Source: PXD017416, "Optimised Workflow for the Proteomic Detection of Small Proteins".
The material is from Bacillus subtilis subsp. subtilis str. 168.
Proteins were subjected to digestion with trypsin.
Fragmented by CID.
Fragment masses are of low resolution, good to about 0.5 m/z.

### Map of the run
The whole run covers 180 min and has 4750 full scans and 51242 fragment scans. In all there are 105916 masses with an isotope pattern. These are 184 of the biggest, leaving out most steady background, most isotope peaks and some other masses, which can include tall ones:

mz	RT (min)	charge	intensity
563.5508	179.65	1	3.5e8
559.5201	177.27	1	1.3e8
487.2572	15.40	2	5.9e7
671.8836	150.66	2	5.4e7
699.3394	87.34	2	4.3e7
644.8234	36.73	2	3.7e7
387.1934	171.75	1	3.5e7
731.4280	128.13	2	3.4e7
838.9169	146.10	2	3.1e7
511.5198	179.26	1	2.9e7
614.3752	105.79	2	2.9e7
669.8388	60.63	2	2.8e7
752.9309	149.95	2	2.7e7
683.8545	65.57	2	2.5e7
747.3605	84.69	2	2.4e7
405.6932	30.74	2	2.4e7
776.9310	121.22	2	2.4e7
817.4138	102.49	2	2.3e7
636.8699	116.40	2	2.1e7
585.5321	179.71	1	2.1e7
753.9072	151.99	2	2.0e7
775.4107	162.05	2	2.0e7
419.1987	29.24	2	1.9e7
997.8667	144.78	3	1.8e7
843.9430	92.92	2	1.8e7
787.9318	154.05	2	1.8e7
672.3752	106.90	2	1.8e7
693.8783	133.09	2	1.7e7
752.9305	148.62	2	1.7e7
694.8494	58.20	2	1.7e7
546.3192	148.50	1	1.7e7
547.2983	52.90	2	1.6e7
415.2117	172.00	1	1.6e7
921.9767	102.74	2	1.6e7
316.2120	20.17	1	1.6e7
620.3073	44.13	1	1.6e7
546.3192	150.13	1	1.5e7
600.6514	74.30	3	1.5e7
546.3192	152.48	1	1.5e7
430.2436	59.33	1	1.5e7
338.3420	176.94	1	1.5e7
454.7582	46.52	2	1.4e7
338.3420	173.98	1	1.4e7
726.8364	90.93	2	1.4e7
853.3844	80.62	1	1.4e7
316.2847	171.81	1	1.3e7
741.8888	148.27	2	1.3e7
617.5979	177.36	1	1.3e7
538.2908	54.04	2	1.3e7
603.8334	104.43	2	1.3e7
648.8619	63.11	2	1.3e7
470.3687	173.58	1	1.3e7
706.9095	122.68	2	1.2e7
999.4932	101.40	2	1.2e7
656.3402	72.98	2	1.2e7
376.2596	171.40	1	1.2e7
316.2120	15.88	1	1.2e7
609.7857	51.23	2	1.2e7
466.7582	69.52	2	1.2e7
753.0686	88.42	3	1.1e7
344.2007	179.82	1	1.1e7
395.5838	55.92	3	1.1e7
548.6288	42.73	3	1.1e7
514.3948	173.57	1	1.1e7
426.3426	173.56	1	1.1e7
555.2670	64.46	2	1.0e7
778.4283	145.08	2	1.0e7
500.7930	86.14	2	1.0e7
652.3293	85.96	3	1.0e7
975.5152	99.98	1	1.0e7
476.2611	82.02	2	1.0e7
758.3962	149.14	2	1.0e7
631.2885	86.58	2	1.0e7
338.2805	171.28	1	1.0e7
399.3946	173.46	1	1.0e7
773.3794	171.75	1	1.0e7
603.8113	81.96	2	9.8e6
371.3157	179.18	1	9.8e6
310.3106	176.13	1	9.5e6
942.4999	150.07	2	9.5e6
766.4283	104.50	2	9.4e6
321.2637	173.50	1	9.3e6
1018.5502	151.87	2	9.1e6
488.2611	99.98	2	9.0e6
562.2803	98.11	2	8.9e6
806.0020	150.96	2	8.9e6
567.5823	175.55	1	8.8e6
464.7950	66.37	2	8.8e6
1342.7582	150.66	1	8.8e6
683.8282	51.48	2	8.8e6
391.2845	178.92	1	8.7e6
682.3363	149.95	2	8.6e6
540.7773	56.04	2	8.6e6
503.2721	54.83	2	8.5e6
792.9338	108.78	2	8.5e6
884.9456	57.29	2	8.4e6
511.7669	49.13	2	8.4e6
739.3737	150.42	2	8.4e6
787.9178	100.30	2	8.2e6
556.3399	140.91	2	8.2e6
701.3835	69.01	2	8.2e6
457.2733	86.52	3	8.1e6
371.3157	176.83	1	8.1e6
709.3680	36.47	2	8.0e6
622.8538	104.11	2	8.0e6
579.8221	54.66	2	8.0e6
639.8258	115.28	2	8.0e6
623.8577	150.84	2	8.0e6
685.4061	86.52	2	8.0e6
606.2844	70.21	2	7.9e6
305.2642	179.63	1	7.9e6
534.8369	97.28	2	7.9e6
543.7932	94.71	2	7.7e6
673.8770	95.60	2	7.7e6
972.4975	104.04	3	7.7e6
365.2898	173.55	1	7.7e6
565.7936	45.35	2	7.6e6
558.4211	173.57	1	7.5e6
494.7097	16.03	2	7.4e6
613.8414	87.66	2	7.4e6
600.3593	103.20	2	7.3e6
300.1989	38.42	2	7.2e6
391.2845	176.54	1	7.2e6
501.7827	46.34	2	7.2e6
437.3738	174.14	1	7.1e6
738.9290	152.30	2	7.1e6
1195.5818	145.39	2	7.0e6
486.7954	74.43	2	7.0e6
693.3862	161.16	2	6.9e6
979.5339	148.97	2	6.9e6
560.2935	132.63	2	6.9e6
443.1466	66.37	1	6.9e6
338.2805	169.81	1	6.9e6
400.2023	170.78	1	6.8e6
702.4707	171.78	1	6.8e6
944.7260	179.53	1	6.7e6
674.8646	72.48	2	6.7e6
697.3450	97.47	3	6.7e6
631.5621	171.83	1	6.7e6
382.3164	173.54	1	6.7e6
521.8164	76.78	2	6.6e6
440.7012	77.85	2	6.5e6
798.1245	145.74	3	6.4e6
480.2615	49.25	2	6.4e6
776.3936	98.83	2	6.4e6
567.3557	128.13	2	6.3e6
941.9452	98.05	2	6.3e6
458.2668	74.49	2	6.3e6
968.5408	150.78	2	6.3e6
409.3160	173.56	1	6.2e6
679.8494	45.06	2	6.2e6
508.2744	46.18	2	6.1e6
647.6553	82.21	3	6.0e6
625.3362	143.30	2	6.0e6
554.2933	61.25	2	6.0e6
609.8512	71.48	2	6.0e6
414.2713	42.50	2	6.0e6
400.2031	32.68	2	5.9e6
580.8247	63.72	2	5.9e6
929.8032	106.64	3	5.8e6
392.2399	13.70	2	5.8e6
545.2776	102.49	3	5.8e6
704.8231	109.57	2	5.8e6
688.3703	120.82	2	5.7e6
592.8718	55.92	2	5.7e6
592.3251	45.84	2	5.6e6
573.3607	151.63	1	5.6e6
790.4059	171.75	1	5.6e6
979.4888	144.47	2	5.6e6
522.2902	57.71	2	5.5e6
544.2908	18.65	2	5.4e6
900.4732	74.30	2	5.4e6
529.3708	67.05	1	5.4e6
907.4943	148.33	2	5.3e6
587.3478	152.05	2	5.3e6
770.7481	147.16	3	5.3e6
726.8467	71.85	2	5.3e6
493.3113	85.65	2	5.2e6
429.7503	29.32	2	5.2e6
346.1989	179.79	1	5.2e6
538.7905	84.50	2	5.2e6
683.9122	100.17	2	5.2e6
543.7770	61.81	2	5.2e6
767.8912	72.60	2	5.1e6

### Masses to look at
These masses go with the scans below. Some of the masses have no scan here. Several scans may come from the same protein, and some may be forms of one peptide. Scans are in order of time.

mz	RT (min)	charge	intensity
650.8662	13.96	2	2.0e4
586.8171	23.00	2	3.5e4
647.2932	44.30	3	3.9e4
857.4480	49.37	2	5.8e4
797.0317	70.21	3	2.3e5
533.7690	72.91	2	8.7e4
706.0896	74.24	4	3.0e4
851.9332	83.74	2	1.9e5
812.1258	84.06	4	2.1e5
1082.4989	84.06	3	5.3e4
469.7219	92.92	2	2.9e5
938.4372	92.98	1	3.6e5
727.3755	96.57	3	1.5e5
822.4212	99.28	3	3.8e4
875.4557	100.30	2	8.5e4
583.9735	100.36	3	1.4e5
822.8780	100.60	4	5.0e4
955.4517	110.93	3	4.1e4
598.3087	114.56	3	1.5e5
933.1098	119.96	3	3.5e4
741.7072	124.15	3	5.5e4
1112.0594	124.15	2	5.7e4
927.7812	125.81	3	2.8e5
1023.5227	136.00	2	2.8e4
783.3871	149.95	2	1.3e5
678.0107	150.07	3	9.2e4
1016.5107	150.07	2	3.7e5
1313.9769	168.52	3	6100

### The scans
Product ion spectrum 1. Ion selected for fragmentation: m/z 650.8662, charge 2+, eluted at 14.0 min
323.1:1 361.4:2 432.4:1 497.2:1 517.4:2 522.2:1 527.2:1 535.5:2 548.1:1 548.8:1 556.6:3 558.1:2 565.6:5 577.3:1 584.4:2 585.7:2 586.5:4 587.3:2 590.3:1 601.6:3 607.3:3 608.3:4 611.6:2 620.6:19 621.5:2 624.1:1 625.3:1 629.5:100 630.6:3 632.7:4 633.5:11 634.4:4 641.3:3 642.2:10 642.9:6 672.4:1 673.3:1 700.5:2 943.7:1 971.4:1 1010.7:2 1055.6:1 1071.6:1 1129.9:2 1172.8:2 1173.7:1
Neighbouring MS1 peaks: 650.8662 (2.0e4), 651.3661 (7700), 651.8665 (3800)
Fragment matches: y3 361.4 | y5 629.5 | y10 1172.8 | precursor-H2O^2 642.2 | y5+i 630.6 | y10+i 1173.7
Putative IDs:
1) KTQNEAPK(carb)LTK	more likely than not
2) KTQNEAPKLTK(carb)	less likely
Protein: Quinol oxidase subunit 2 (qoxA, P34957)

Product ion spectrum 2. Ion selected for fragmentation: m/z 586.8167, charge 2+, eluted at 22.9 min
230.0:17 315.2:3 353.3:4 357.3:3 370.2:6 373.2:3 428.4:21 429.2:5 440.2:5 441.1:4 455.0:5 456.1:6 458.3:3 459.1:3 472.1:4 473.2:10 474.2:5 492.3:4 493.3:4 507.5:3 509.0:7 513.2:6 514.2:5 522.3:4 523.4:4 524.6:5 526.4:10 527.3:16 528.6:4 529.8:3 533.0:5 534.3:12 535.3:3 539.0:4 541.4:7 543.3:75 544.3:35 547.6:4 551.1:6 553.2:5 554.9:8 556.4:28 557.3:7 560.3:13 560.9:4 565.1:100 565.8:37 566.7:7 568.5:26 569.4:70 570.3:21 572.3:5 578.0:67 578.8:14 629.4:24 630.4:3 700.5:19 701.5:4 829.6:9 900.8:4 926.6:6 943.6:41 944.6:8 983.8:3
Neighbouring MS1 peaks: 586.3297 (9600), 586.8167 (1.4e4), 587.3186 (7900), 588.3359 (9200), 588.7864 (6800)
Fragment matches: none made
Putative IDs: no peptide assigned

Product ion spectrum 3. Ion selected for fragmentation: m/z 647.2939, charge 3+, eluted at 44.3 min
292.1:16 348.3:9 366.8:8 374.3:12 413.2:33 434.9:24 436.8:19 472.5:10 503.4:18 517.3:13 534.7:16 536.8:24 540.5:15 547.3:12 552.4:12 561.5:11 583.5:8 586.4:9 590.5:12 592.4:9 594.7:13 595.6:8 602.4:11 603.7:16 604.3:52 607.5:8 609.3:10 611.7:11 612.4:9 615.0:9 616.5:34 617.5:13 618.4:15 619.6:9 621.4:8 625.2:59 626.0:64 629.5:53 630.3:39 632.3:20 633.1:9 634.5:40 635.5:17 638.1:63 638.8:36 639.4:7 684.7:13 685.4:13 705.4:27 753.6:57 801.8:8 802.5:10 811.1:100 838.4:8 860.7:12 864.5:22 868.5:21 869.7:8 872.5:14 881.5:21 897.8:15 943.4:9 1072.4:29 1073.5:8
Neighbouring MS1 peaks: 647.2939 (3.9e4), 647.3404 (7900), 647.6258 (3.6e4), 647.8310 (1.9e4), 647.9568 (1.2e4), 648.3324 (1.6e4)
Fragment matches: y3 374.3 | y4 503.4 | y5 634.5 | y6 705.4 | y7 868.5 | y7^2 434.9 | y9^2 534.7 | y10^2 592.4 | y13^2 753.6 | y14^2 811.1 | y15^2 860.7 | b7 872.5 | b7^2 436.8 | b8 943.4 | b8^2 472.5 | b9 1072.4 | b9^2 536.8 | b10^2 618.4 | y10-H2O^2 583.5 | b10-H2O^2 609.3 | y5+i 635.5 | y7+i 869.7 | b9+i 1073.5
Putative IDs:
1) (cam)-YVDHGQDAEYAMEARK	highly likely
Protein: Quinol oxidase subunit 2 (qoxA, P34957)

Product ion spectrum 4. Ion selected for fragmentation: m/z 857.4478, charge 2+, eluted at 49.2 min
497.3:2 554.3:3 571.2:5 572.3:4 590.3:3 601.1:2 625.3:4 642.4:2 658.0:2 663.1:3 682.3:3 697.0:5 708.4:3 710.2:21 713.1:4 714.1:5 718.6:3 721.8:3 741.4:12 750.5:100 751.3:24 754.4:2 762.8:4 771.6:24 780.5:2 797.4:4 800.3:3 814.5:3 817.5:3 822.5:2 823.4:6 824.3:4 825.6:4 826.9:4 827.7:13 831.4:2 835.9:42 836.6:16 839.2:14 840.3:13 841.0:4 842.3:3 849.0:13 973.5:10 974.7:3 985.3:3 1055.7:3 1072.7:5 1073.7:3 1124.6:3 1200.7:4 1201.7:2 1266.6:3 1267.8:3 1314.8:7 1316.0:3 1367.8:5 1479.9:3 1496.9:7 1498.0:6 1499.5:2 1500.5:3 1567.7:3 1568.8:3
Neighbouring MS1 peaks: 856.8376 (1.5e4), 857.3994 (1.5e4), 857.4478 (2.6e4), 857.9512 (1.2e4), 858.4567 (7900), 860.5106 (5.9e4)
Fragment matches: y6 590.3 | y9 973.5 | y10 1072.7 | y12 1200.7 | y13 1314.8 | y13^2 658.0 | y15^2 771.6 | b5 571.2 | b6 642.4 | b7 741.4 | b10 1124.6 | b13 1367.8 | b14 1496.9 | y10-NH3 1055.7 | b4-NH3 497.3 | b5-NH3 554.3 | b6-NH3 625.3 | b8-H2O 836.6 | y9+i 974.7 | y10+i 1073.7 | y12+i 1201.7 | y13+i 1316.0 | b14+i 1498.0
Putative IDs:
1) (carb)-EVQNGAVINRAATEAK	highly likely
Protein: Putative acyl-CoA dehydrogenase YdbM (ydbM, P96608)

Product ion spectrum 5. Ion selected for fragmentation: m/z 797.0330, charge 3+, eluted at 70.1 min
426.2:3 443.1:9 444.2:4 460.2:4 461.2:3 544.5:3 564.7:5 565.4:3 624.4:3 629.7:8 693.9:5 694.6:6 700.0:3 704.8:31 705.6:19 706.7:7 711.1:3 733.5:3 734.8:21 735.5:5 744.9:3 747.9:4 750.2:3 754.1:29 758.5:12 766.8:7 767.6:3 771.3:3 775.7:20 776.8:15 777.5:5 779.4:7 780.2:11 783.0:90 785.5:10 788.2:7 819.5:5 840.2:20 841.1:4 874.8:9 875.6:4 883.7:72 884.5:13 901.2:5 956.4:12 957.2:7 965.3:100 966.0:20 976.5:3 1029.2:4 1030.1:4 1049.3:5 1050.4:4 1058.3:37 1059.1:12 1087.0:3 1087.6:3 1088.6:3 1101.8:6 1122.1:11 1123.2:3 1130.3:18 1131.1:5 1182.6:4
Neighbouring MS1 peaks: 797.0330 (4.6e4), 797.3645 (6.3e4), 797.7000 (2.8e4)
Fragment matches: y11^2 629.7 | y12^2 693.9 | y13^2 758.5 | y14^2 840.2 | y15^2 883.7 | y17^2 1058.3 | y18^3 734.8 | y19^2 1130.3 | y19^3 754.1 | b5 624.4 | b19^2 1122.1 | b4-H2O or y4-H2O 443.1 | b13-H2O^2 or y7-NH3 785.5 | y16^2 or b16^2 965.3
Putative IDs:
1) (carb)-SGSWYSYEEERLGQGRENAK	highly likely
Protein: Protein RecA (recA, P16971)

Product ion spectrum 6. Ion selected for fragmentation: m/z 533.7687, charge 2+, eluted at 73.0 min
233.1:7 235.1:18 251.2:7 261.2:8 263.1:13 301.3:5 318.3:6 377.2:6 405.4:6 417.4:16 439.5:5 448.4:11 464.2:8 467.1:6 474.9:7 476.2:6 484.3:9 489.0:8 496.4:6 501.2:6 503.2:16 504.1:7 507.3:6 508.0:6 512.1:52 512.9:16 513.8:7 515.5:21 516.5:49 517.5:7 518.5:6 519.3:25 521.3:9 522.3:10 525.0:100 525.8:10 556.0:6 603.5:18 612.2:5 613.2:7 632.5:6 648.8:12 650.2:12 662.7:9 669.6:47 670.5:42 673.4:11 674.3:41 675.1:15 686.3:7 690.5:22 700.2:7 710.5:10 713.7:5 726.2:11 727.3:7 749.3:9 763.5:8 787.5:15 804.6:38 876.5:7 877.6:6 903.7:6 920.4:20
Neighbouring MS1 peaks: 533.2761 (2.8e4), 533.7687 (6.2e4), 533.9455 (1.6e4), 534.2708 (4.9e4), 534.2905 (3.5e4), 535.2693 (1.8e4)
Fragment matches: y2 318.3 | y3 417.4 | y4 603.5 | y5 690.5 | y6 804.6 | b2 263.1 | b3 377.2 | b4 464.2 | b5 650.2 | b6 749.3 | b7 920.4 | y2-NH3 301.3 | y6-NH3 787.5 | a2 235.1 | precursor-H2O^2 525.0
Putative IDs:
1) DFNSWVK(carb)K	highly likely
Protein: Quinol oxidase subunit 2 (qoxA, P34957)

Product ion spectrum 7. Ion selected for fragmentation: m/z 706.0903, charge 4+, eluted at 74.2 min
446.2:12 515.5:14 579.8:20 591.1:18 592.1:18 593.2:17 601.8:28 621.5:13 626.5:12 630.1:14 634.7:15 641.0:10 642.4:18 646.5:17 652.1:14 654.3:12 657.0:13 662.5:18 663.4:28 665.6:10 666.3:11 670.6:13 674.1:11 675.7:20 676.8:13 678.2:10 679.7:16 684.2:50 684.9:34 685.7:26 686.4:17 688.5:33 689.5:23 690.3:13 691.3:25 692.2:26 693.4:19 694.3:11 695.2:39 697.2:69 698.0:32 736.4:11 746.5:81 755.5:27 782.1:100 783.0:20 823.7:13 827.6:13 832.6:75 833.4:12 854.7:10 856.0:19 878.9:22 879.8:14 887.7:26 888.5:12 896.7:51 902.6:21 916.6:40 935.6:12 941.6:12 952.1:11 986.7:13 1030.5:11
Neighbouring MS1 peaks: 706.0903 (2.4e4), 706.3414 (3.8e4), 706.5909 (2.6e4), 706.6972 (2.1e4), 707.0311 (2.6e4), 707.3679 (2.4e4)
Fragment matches: y13^2 746.5 | y14^2 782.1 | y16^2 896.7 | b6 626.5 | b7 755.5 | b8 902.6 | b9 1030.5 | y15^2 or y22^3 832.6
Putative IDs:
1) IGRIADEFQQTAAEDDEQGRFPAEK	highly likely
Protein: Putative acyl-CoA dehydrogenase YdbM (ydbM, P96608)

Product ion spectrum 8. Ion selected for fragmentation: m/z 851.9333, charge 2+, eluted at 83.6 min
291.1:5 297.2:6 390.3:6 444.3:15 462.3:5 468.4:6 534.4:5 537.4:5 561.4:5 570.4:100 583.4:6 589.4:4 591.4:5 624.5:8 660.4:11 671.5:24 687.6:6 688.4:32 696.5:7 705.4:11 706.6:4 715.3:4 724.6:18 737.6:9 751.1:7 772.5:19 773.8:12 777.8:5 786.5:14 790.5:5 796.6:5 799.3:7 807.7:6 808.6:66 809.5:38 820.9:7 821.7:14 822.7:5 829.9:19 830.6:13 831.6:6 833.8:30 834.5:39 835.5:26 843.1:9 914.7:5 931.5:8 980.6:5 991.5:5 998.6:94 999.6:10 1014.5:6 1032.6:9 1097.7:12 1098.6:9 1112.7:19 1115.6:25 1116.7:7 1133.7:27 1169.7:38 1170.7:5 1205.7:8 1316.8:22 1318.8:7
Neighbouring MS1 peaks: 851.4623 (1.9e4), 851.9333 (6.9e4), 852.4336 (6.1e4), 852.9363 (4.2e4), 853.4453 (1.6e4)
Fragment matches: y6 570.4 | y7 671.5 | y8 772.5 | y10 998.6 | y11 1112.7 | y12 1169.7 | y13 1316.8 | y14^2 724.6 | b5 534.4 | b6 591.4 | b7 705.4 | b9 931.5 | b10 1032.6 | b11 1133.7 | b16^2 786.5 | y10-H2O 980.6 | b7-NH3 688.4 | b10-H2O 1014.5 | b11-H2O 1115.6 | precursor-H2O^2 843.1 | b7+i 706.6 | y10+i 999.6 | y12+i 1170.7
Putative IDs:
1) VGVMFGNPETTPGGRAL	almost certain
Protein: Protein RecA (recA, P16971)

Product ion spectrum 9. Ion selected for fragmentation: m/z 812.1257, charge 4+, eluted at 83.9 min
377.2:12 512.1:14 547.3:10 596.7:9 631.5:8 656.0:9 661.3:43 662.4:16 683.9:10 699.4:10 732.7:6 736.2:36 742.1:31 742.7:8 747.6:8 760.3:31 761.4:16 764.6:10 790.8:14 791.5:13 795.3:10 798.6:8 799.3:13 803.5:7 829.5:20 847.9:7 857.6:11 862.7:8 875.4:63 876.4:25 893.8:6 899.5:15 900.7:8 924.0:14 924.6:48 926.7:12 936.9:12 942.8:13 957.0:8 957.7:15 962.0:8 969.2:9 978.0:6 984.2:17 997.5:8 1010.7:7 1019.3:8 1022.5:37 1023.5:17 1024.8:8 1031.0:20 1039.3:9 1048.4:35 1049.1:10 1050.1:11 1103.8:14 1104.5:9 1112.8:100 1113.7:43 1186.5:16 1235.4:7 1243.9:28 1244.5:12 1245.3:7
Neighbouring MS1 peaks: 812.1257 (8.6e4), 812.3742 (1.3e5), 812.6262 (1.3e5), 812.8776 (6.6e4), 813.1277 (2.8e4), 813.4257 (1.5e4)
Fragment matches: y3 377.2 | y5 547.3 | y6 661.3 | y7 760.3 | y8 875.4 | y9 1022.5 | y18^2 1019.3 | y24^3 899.5 | b12^2 656.0 | b17^2 926.7 | b18^2 984.2 | b19^2 1048.4 | b20^2 1112.8 | b20^3 742.1 | b21^2 1186.5 | b22^2 1243.9 | b22^3 829.5 | b23^3 862.7 | y6+i 662.4 | y7+i 761.4 | y8+i 876.4 | y9+i 1023.5
Putative IDs:
1) VGTYEGRNANFTGEHFADQEFDVNAVTEK	almost certain
Protein: Quinol oxidase subunit 2 (qoxA, P34957)

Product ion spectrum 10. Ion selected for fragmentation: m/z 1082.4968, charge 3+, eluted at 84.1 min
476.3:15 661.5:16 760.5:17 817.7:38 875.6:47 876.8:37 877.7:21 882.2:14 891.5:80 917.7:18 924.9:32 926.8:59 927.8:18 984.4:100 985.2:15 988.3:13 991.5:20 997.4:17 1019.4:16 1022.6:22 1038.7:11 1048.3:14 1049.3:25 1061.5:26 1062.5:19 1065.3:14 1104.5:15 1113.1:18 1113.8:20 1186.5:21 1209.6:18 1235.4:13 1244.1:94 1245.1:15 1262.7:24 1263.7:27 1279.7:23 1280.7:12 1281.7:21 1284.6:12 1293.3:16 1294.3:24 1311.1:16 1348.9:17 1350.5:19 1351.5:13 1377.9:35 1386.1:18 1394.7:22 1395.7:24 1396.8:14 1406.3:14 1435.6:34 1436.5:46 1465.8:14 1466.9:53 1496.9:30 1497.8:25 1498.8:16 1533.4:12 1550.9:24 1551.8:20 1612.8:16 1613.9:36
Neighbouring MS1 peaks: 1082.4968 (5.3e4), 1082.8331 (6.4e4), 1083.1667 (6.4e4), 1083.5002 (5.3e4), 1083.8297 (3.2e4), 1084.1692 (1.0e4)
The same neutral mass as scan 9, in a different charge state and at about the same time. The peaks in common include that scan's b17^2, b18^2, b19^2, b21^2, y6, y7, y9 and y18^2.
Fragment matches: y4 476.3 | y6 661.5 | y7 760.5 | y9 1022.6 | y11 1279.7 | y12 1394.7 | y13 1465.8 | y14 1612.8 | y18^2 1019.4 | y24^2 1348.9 | b11 1209.6 | b14 1496.9 | b15^2 817.7 | b17^2 926.8 | b18^2 984.4 | b19^2 1048.3 | b21^2 1186.5 | b23^2 1293.3 | b24^2 1350.5 | b25^2 1386.1 | y11-NH3 1262.7 | b16-H2O^2 882.2 | b17-H2O^2 917.7 | y8 or y15^2 875.6 | y11+i 1280.7 | b14+i 1497.8
Putative IDs:
1) VGTYEGRNANFTGEHFADQEFDVNAVTEK	almost certain
Protein: Quinol oxidase subunit 2 (qoxA, P34957)

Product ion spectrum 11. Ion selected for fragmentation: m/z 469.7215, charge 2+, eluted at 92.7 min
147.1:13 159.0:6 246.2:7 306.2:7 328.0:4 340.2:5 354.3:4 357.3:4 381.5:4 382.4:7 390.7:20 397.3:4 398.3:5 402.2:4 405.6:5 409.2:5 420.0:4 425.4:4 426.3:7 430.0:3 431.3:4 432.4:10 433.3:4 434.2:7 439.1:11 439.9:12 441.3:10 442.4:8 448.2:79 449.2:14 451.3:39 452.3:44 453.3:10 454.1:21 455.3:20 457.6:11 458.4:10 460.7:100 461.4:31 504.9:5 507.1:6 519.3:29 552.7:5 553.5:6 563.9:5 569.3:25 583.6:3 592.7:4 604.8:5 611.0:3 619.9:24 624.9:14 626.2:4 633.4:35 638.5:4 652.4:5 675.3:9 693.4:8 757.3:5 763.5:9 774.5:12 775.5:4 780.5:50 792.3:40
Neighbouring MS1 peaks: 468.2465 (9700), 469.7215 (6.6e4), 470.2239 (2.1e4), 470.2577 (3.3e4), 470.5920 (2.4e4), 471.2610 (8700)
Fragment matches: y1 147.1 | y2 246.2 | y3 432.4 | y4 519.3 | y5 633.4 | y6 780.5 | y6^2 390.7 | b2 306.2 | b5 693.4 | b6 792.3 | y6-NH3 763.5 | b3-H2O 402.2 | b5-H2O 675.3 | precursor-H2O^2 460.7 | y3+i 433.3
Putative IDs:
1) (carb)-DFNSWVK	highly likely
Protein: Quinol oxidase subunit 2 (qoxA, P34957)

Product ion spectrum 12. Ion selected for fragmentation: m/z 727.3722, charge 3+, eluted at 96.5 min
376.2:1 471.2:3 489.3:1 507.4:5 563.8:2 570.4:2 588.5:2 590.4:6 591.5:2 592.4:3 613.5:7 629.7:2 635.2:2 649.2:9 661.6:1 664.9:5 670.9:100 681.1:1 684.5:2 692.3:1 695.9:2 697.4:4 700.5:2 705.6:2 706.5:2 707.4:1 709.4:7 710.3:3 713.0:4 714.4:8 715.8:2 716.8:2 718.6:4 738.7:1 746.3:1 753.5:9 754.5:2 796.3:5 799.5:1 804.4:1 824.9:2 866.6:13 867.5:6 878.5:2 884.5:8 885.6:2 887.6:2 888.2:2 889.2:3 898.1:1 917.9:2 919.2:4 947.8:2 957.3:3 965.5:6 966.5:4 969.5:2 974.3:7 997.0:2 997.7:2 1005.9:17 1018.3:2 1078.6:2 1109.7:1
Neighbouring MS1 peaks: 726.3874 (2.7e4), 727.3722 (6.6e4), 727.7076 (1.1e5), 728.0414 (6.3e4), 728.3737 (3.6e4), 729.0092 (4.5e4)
Fragment matches: y6 590.4 | y7 753.5 | y8 884.5 | y13^2 706.5 | y17^2 957.3 | y18^2 1005.9 | b11^2 592.4 | b12^2 649.2 | b13^2 714.4 | b16^2 889.2 | b18^2 974.3 | y8-H2O 866.6 | y12^2 or y18^3 670.9 | y6+i 591.5 | y7+i 754.5 | y8+i 885.6
Putative IDs:
1) VAPPFRTAEVDIMYGEGISK	almost certain
Protein: Protein RecA (recA, P16971)

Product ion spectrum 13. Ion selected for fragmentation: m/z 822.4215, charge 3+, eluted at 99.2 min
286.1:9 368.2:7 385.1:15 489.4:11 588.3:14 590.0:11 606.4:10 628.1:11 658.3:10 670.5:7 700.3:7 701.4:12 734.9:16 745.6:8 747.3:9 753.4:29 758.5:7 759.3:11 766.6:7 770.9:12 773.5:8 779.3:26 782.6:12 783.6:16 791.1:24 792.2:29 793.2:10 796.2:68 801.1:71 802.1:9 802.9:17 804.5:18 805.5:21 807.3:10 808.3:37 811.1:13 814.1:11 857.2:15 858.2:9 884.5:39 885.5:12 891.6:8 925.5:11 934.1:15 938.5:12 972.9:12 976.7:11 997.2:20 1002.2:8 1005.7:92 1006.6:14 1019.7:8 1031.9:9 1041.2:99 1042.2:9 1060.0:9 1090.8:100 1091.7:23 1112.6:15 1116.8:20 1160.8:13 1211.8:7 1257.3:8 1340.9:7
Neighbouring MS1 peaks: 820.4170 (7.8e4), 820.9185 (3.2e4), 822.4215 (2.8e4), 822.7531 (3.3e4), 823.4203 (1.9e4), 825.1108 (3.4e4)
Compared with scan 12, the neutral mass is about 285.15 Da heavier. Shared peaks include that scan's y7, y8 and y18^2. Shifted by that mass, divided by the ion's charge: scan 12's b11^2 to 734.9 (b13^2 here), b13^2 to 857.2 (b15^2 here), b18^2 to 1116.8 (b20^2 here).
Fragment matches: y7 753.4 | y8 884.5 | y10 1112.6 | y11 1211.8 | y11^2 606.4 | y12 1340.9 | y18^2 1005.7 | y19^2 1041.2 | y20^2 1090.8 | b2 286.1 | b3 385.1 | b11^2 628.1 | b13^2 734.9 | b15^2 857.2 | b16^2 938.5 | b19^2 1060.0 | b20^2 1116.8 | b3-NH3 368.2 | b14-H2O^2 782.6 | a8 925.5 | b18^2 or y19-H2O^2 1031.9 | y8+i 885.5
Putative IDs:
1) (carb)-NKVAPPFRTAEVDIMYGEGISK	more likely than not
2) NK(carb)VAPPFRTAEVDIMYGEGISK	less likely
Protein: Protein RecA (recA, P16971)

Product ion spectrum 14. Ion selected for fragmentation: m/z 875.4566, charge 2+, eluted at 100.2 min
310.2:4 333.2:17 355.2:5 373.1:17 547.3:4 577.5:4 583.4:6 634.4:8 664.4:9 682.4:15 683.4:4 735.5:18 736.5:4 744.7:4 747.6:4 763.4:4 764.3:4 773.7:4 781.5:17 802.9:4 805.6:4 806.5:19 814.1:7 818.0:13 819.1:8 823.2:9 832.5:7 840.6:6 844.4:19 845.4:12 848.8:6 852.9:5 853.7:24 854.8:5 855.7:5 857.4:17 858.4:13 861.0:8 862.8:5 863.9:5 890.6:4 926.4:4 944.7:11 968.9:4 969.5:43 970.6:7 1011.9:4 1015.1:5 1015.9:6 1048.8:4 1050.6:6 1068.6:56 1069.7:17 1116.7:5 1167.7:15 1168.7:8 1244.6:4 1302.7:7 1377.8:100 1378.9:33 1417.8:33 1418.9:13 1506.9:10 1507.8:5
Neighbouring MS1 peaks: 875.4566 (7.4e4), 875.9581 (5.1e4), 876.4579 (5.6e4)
Fragment matches: y2 333.2 | y4 547.3 | y5 634.4 | y6 735.5 | y7 806.5 | y8 969.5 | y9 1068.6 | y10 1167.7 | y12 1377.8 | y13 1506.9 | y14^2 818.0 | b3 373.1 | b5 583.4 | b6 682.4 | b7 781.5 | b8 944.7 | b10 1116.7 | b12 1302.7 | b13 1417.8 | y9-H2O 1050.6 | b3-H2O 355.2 | b6-H2O 664.4 | b6+i 683.4 | y6+i 736.5 | y8+i 970.6 | y9+i 1069.7 | y10+i 1168.7 | y12+i 1378.9 | b13+i 1418.9 | y13+i 1507.8
Putative IDs:
1) DKEPLVVYATSVDWK	almost certain
Protein: Quinol oxidase subunit 2 (qoxA, P34957)

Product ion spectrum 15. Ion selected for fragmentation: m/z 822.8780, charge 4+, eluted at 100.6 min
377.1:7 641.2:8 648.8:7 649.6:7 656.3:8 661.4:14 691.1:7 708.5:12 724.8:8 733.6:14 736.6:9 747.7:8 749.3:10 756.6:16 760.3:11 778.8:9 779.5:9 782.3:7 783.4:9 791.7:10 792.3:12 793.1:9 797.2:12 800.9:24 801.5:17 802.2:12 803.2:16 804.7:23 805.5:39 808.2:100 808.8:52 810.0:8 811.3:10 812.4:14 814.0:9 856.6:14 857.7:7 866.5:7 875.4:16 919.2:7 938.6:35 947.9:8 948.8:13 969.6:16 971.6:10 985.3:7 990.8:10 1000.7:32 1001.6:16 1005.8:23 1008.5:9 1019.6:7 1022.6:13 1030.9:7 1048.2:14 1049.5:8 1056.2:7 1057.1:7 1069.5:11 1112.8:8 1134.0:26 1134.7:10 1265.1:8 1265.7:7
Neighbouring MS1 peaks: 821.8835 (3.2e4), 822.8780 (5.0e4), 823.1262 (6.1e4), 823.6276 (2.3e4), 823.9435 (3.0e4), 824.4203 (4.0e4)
Fragment matches: none made
Putative IDs: no reliable match

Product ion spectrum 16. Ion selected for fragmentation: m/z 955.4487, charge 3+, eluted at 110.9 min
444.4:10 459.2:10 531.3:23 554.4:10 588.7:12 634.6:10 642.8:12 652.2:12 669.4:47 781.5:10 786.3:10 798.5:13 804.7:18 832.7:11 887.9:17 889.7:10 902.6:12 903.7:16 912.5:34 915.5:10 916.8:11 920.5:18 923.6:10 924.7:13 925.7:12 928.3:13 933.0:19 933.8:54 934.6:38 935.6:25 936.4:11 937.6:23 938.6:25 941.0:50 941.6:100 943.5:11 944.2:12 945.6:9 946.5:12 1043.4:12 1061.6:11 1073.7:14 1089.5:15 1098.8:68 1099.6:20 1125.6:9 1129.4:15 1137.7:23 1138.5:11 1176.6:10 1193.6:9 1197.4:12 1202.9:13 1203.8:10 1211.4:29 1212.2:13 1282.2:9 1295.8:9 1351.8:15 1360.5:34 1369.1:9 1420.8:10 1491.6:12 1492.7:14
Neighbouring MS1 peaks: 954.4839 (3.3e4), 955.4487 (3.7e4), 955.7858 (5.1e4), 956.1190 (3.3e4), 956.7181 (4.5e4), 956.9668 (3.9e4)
Relative to scan 7, this peptide measures about 42.99 Da heavier. Moved by the same mass: that scan's b6 to 669.4, b7 to 798.5, b8 to 945.6, b9 to 1073.7.
Fragment matches: y4 444.4 | y7 804.7 | y9 1061.6 | y10 1176.6 | y12 1420.8 | y19^2 1098.8 | y24^3 903.7 | b5 554.4 | b6 669.4 | b7 798.5 | b8 945.6 | b9 1073.7 | b11^2 652.2 | b16^2 902.6 | b20^2 1137.7 | b21^2 1211.4 | y8-NH3 915.5 | b7-NH3 781.5 | y15^2 or y22^3 832.7
Putative IDs:
1) (carb)-IGRIADEFQQTAAEDDEQGRFPAEK	more likely than not
Protein: Putative acyl-CoA dehydrogenase YdbM (ydbM, P96608), if the peptide is right

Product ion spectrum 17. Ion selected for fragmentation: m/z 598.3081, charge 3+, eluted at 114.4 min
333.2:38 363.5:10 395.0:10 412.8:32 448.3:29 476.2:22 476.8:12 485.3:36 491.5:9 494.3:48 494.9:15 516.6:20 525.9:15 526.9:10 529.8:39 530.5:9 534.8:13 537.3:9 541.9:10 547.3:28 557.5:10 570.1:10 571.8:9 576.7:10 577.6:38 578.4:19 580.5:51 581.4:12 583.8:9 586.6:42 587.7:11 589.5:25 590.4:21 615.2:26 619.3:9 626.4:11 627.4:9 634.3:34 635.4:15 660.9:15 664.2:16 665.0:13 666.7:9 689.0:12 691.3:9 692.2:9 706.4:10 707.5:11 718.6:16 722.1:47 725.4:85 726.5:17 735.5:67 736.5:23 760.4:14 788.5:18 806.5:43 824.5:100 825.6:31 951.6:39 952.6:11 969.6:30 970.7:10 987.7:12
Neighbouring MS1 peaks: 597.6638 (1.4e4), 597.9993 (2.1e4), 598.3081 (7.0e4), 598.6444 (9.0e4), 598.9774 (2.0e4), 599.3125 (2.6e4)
Fragment matches: y2 333.2 | y3 448.3 | y4 547.3 | y5 634.3 | y6 735.5 | y7 806.5 | y8^2 485.3 | y9^2 534.8 | b5 626.4 | b6 725.4 | b7 824.5 | b7^2 412.8 | b8^2 494.3 | b9^2 529.8 | b10^2 580.5 | b13-H2O^2 722.1 | y5+i 635.4 | b6+i 726.5 | y6+i 736.5 | b7+i 825.6
Putative IDs:
1) (carb)-DKEPLVVYATSVDWK	about even
2) DK(carb)EPLVVYATSVDWK	less likely
Protein: Quinol oxidase subunit 2 (qoxA, P34957), if the peptide is right

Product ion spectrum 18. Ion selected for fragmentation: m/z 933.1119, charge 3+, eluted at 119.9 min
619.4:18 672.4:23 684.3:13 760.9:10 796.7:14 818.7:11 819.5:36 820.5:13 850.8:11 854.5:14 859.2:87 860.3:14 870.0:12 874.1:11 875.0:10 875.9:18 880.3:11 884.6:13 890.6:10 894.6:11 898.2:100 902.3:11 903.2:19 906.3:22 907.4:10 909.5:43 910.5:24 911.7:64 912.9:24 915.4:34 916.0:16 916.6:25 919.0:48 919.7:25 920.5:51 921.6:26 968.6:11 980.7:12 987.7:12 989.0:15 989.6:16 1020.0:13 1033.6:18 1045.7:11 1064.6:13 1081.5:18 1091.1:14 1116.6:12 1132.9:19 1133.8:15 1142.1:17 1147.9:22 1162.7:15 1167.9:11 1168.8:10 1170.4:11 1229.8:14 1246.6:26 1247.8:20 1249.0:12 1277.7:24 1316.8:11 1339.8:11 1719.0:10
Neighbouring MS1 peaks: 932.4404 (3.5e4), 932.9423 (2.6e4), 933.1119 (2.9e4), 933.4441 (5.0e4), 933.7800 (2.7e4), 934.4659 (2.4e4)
Fragment matches: y6 672.4 | y7 819.5 | y8 920.5 | y9 1033.6 | y10 1162.7 | y11 1277.7 | y15^2 859.2 | y16^2 915.4 | y17^2 989.0 | y18^2 1045.7 | y20^2 1167.9 | y21^2 1249.0 | b7 968.6 | b8 1081.5 | b12^2 760.9 | b13^2 818.7 | b14-H2O^2 874.1 | y7+i 820.5 | y8+i 921.6
Putative IDs:
1) (carb)-EKYDELM(ox)LPENVDELTFSSTHLK	about even
2) EK(carb)YDELM(ox)LPENVDELTFSSTHLK	less likely
Protein: Quinol oxidase subunit 2 (qoxA, P34957), if the peptide is right

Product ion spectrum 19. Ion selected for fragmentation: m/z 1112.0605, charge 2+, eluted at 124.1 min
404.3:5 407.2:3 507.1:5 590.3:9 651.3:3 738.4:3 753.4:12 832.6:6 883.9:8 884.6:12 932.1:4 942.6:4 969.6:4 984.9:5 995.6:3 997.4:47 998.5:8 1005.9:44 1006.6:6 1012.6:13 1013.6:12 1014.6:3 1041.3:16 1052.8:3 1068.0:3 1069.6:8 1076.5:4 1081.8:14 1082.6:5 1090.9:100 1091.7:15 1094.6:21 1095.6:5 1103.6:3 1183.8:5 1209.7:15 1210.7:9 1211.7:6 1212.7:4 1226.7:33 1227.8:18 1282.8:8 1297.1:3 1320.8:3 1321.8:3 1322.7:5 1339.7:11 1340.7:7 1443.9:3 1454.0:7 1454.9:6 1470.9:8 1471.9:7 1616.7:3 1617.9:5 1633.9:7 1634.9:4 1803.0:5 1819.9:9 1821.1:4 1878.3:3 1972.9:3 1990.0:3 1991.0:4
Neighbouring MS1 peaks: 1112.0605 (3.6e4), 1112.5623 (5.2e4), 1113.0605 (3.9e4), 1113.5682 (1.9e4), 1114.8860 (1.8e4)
Relative to scan 12, this peptide measures about 43.01 Da heavier. Recurring here: that scan's y6, y7, y8 and y18^2.
Fragment matches: y4 404.3 | y6 590.3 | y7 753.4 | y8 884.6 | y9 997.4 | y18^2 1005.9 | y19^2 1041.3 | b9 1012.6 | b11 1226.7 | b12 1339.7 | b13 1470.9 | b14 1633.9 | b16 1819.9 | b18 1990.0 | b9-NH3 995.6 | b11-NH3 1209.7 | b12-H2O 1321.8 | b14-NH3 1616.7 | b16-NH3 1803.0 | b18-NH3 1972.9 | b10-NH3 or y10-H2O 1094.6 | y9+i 998.5 | b11-NH3+i 1210.7 | b11+i 1227.8 | b13+i 1471.9 | b14+i 1634.9 | b16+i 1821.1 | b18+i 1991.0
Putative IDs:
1) (carb)-VAPPFRTAEVDIMYGEGISK	highly likely
Protein: Protein RecA (recA, P16971)

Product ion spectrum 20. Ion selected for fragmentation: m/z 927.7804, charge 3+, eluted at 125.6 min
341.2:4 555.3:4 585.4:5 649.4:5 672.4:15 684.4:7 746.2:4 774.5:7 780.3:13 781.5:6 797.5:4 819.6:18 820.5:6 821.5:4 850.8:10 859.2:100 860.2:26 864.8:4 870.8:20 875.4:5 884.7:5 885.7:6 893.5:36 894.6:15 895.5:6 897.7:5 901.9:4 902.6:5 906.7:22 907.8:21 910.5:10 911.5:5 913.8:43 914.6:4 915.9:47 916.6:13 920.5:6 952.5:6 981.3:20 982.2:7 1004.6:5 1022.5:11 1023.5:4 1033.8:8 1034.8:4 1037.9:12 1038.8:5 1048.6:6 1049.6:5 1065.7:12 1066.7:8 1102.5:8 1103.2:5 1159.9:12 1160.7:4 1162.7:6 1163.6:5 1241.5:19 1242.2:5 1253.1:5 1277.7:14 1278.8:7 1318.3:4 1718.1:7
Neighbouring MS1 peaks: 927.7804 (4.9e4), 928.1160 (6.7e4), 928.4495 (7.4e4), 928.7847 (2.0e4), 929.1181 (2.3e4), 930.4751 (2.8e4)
Fragment matches: y5 585.4 | y6 672.4 | y7 819.6 | y8 920.5 | y9 1033.8 | y11 1277.7 | y13^2 746.2 | y15^2 859.2 | y16^2 915.9 | y17^2 981.3 | y18^2 1037.9 | y20^2 1159.9 | y21^2 1241.5 | y22^3 870.8 | b7 952.5 | b8 1065.7 | b22^2 1318.3 | y8-H2O 902.6 | y16-H2O^2 906.7 | b8-NH3 1048.6 | y7+i 820.5 | y9+i 1034.8 | b8-NH3+i 1049.6 | b8+i 1066.7 | y11+i 1278.8
Putative IDs:
1) (carb)-EKYDELMLPENVDELTFSSTHLK	more likely than not
2) EK(carb)YDELMLPENVDELTFSSTHLK	less likely
Protein: Quinol oxidase subunit 2 (qoxA, P34957), if the peptide is right

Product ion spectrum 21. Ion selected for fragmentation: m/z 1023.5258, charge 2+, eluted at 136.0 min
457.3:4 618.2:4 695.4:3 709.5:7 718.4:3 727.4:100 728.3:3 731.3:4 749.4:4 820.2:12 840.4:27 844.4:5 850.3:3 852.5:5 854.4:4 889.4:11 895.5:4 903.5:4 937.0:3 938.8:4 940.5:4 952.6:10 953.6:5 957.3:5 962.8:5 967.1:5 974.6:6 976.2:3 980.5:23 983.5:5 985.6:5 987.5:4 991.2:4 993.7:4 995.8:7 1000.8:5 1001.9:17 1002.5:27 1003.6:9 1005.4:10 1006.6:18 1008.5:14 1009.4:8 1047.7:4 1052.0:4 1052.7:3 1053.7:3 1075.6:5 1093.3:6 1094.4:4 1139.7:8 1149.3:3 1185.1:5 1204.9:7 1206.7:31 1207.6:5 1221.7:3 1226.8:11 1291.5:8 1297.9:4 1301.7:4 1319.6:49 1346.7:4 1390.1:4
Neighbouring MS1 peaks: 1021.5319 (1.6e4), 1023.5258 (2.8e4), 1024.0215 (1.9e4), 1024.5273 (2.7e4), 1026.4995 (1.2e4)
Fragment matches: y7 727.4 | y8 840.4 | y10 1139.7 | y11 1226.8 | b6 618.2 | b7 749.4 | b8 820.2 | b11 1206.7 | b12 1319.6 | y7-H2O 709.5 | b7-H2O 731.3 | b9-H2O 889.4 | b10-H2O 1002.5 | b12-H2O 1301.7 | y7+i 728.3 | b10-H2O+i 1003.6 | b11+i 1207.6
Putative IDs:
1) (cam)-ISSADSMASLWIPQLGGQK	less likely
Protein: Quinol oxidase subunit 2 (qoxA, P34957), if the peptide is right

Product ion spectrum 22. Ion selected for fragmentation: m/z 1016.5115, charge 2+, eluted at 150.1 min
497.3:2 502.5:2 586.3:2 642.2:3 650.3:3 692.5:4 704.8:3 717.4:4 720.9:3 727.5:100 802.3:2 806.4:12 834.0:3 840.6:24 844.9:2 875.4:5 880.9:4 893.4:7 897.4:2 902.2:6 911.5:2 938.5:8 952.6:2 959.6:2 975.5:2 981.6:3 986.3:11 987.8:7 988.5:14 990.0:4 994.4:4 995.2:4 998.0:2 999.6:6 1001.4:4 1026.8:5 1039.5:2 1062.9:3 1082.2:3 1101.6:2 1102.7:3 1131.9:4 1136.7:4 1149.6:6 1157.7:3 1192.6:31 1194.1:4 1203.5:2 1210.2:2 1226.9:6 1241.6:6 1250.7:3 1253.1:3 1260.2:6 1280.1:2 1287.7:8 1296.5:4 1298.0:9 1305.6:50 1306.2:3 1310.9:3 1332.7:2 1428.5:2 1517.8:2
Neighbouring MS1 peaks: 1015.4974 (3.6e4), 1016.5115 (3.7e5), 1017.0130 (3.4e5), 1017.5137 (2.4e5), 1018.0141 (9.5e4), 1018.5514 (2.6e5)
Fragment matches: y5 502.5 | y7 727.5 | y8 840.6 | y11 1226.9 | y12 1298.0 | y18^2 938.5 | b8 806.4 | b9 893.4 | b11 1192.6 | b12 1305.6 | b6-H2O 586.3 | b7-H2O 717.4 | b9-H2O 875.4 | b10-H2O 988.5 | b12-H2O 1287.7
Putative IDs:
1) (carb)-ISSADSMASLWIPQLGGQK	highly likely
Protein: Quinol oxidase subunit 2 (qoxA, P34957)

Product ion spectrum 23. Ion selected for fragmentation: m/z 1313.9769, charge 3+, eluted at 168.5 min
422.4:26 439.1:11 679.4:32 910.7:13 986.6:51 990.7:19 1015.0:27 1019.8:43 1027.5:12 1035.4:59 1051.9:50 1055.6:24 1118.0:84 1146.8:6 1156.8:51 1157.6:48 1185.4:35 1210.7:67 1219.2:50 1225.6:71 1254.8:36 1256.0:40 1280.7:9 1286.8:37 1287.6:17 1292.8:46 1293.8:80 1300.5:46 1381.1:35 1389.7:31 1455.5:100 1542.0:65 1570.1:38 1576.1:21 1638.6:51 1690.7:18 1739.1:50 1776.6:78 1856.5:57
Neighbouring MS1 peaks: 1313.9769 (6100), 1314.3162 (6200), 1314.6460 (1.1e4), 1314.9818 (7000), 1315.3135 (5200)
Fragment matches: none made
Putative IDs: unidentified

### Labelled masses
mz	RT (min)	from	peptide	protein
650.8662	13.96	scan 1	KTQNEAPK(carb)LTK (site uncertain)	qoxA
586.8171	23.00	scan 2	unlabelled	-
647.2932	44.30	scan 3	(cam)-YVDHGQDAEYAMEARK	qoxA
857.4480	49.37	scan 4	(carb)-EVQNGAVINRAATEAK	ydbM
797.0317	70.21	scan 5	(carb)-SGSWYSYEEERLGQGRENAK	recA
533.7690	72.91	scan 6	DFNSWVK(carb)K	qoxA
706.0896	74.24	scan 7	IGRIADEFQQTAAEDDEQGRFPAEK	ydbM
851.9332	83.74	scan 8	VGVMFGNPETTPGGRAL	recA
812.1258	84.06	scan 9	VGTYEGRNANFTGEHFADQEFDVNAVTEK	qoxA
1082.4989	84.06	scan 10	VGTYEGRNANFTGEHFADQEFDVNAVTEK	qoxA
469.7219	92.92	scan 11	(carb)-DFNSWVK	qoxA
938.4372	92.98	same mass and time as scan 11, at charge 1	(carb)-DFNSWVK	qoxA
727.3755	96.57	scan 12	VAPPFRTAEVDIMYGEGISK	recA
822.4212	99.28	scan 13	(carb)-NKVAPPFRTAEVDIMYGEGISK (site uncertain)	recA
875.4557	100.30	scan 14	DKEPLVVYATSVDWK	qoxA
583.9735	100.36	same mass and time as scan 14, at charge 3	DKEPLVVYATSVDWK	qoxA
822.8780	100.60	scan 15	unlabelled	-
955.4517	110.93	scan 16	(carb)-IGRIADEFQQTAAEDDEQGRFPAEK (uncertain)	ydbM, if the peptide is right
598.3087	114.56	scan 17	(carb)-DKEPLVVYATSVDWK (only a guess)	qoxA, if the peptide is right
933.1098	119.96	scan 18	(carb)-EKYDELM(ox)LPENVDELTFSSTHLK (uncertain)	qoxA, if the peptide is right
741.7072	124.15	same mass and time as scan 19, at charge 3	(carb)-VAPPFRTAEVDIMYGEGISK	recA
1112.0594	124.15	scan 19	(carb)-VAPPFRTAEVDIMYGEGISK	recA
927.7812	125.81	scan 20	(carb)-EKYDELMLPENVDELTFSSTHLK (uncertain)	qoxA, if the peptide is right
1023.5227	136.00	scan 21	(cam)-ISSADSMASLWIPQLGGQK (only a guess)	qoxA, if the peptide is right
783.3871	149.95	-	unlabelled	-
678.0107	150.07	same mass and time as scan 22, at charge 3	(carb)-ISSADSMASLWIPQLGGQK	qoxA
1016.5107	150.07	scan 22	(carb)-ISSADSMASLWIPQLGGQK	qoxA
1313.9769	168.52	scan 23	unlabelled	-

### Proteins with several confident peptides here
- Scans 1, 3, 6, 9, 10, 11, 14 and 22: 7 peptides of Quinol oxidase subunit 2 (qoxA, P34957). These scans cover residues 127-141, 169-187, 204-250 and 274-289 of its 321 residues. Scans 17, 18, 20 and 21 may belong here too.
- Scans 4 and 7: 2 peptides of Putative acyl-CoA dehydrogenase YdbM (ydbM, P96608). These scans cover residues 17-41 and 114-129 of its 381 residues. Scan 16 may belong here too.
- Scans 5, 8, 12, 13 and 19: 4 peptides of Protein RecA (recA, P16971). These scans cover residues 197-213, 247-268 and 285-304 of its 348 residues.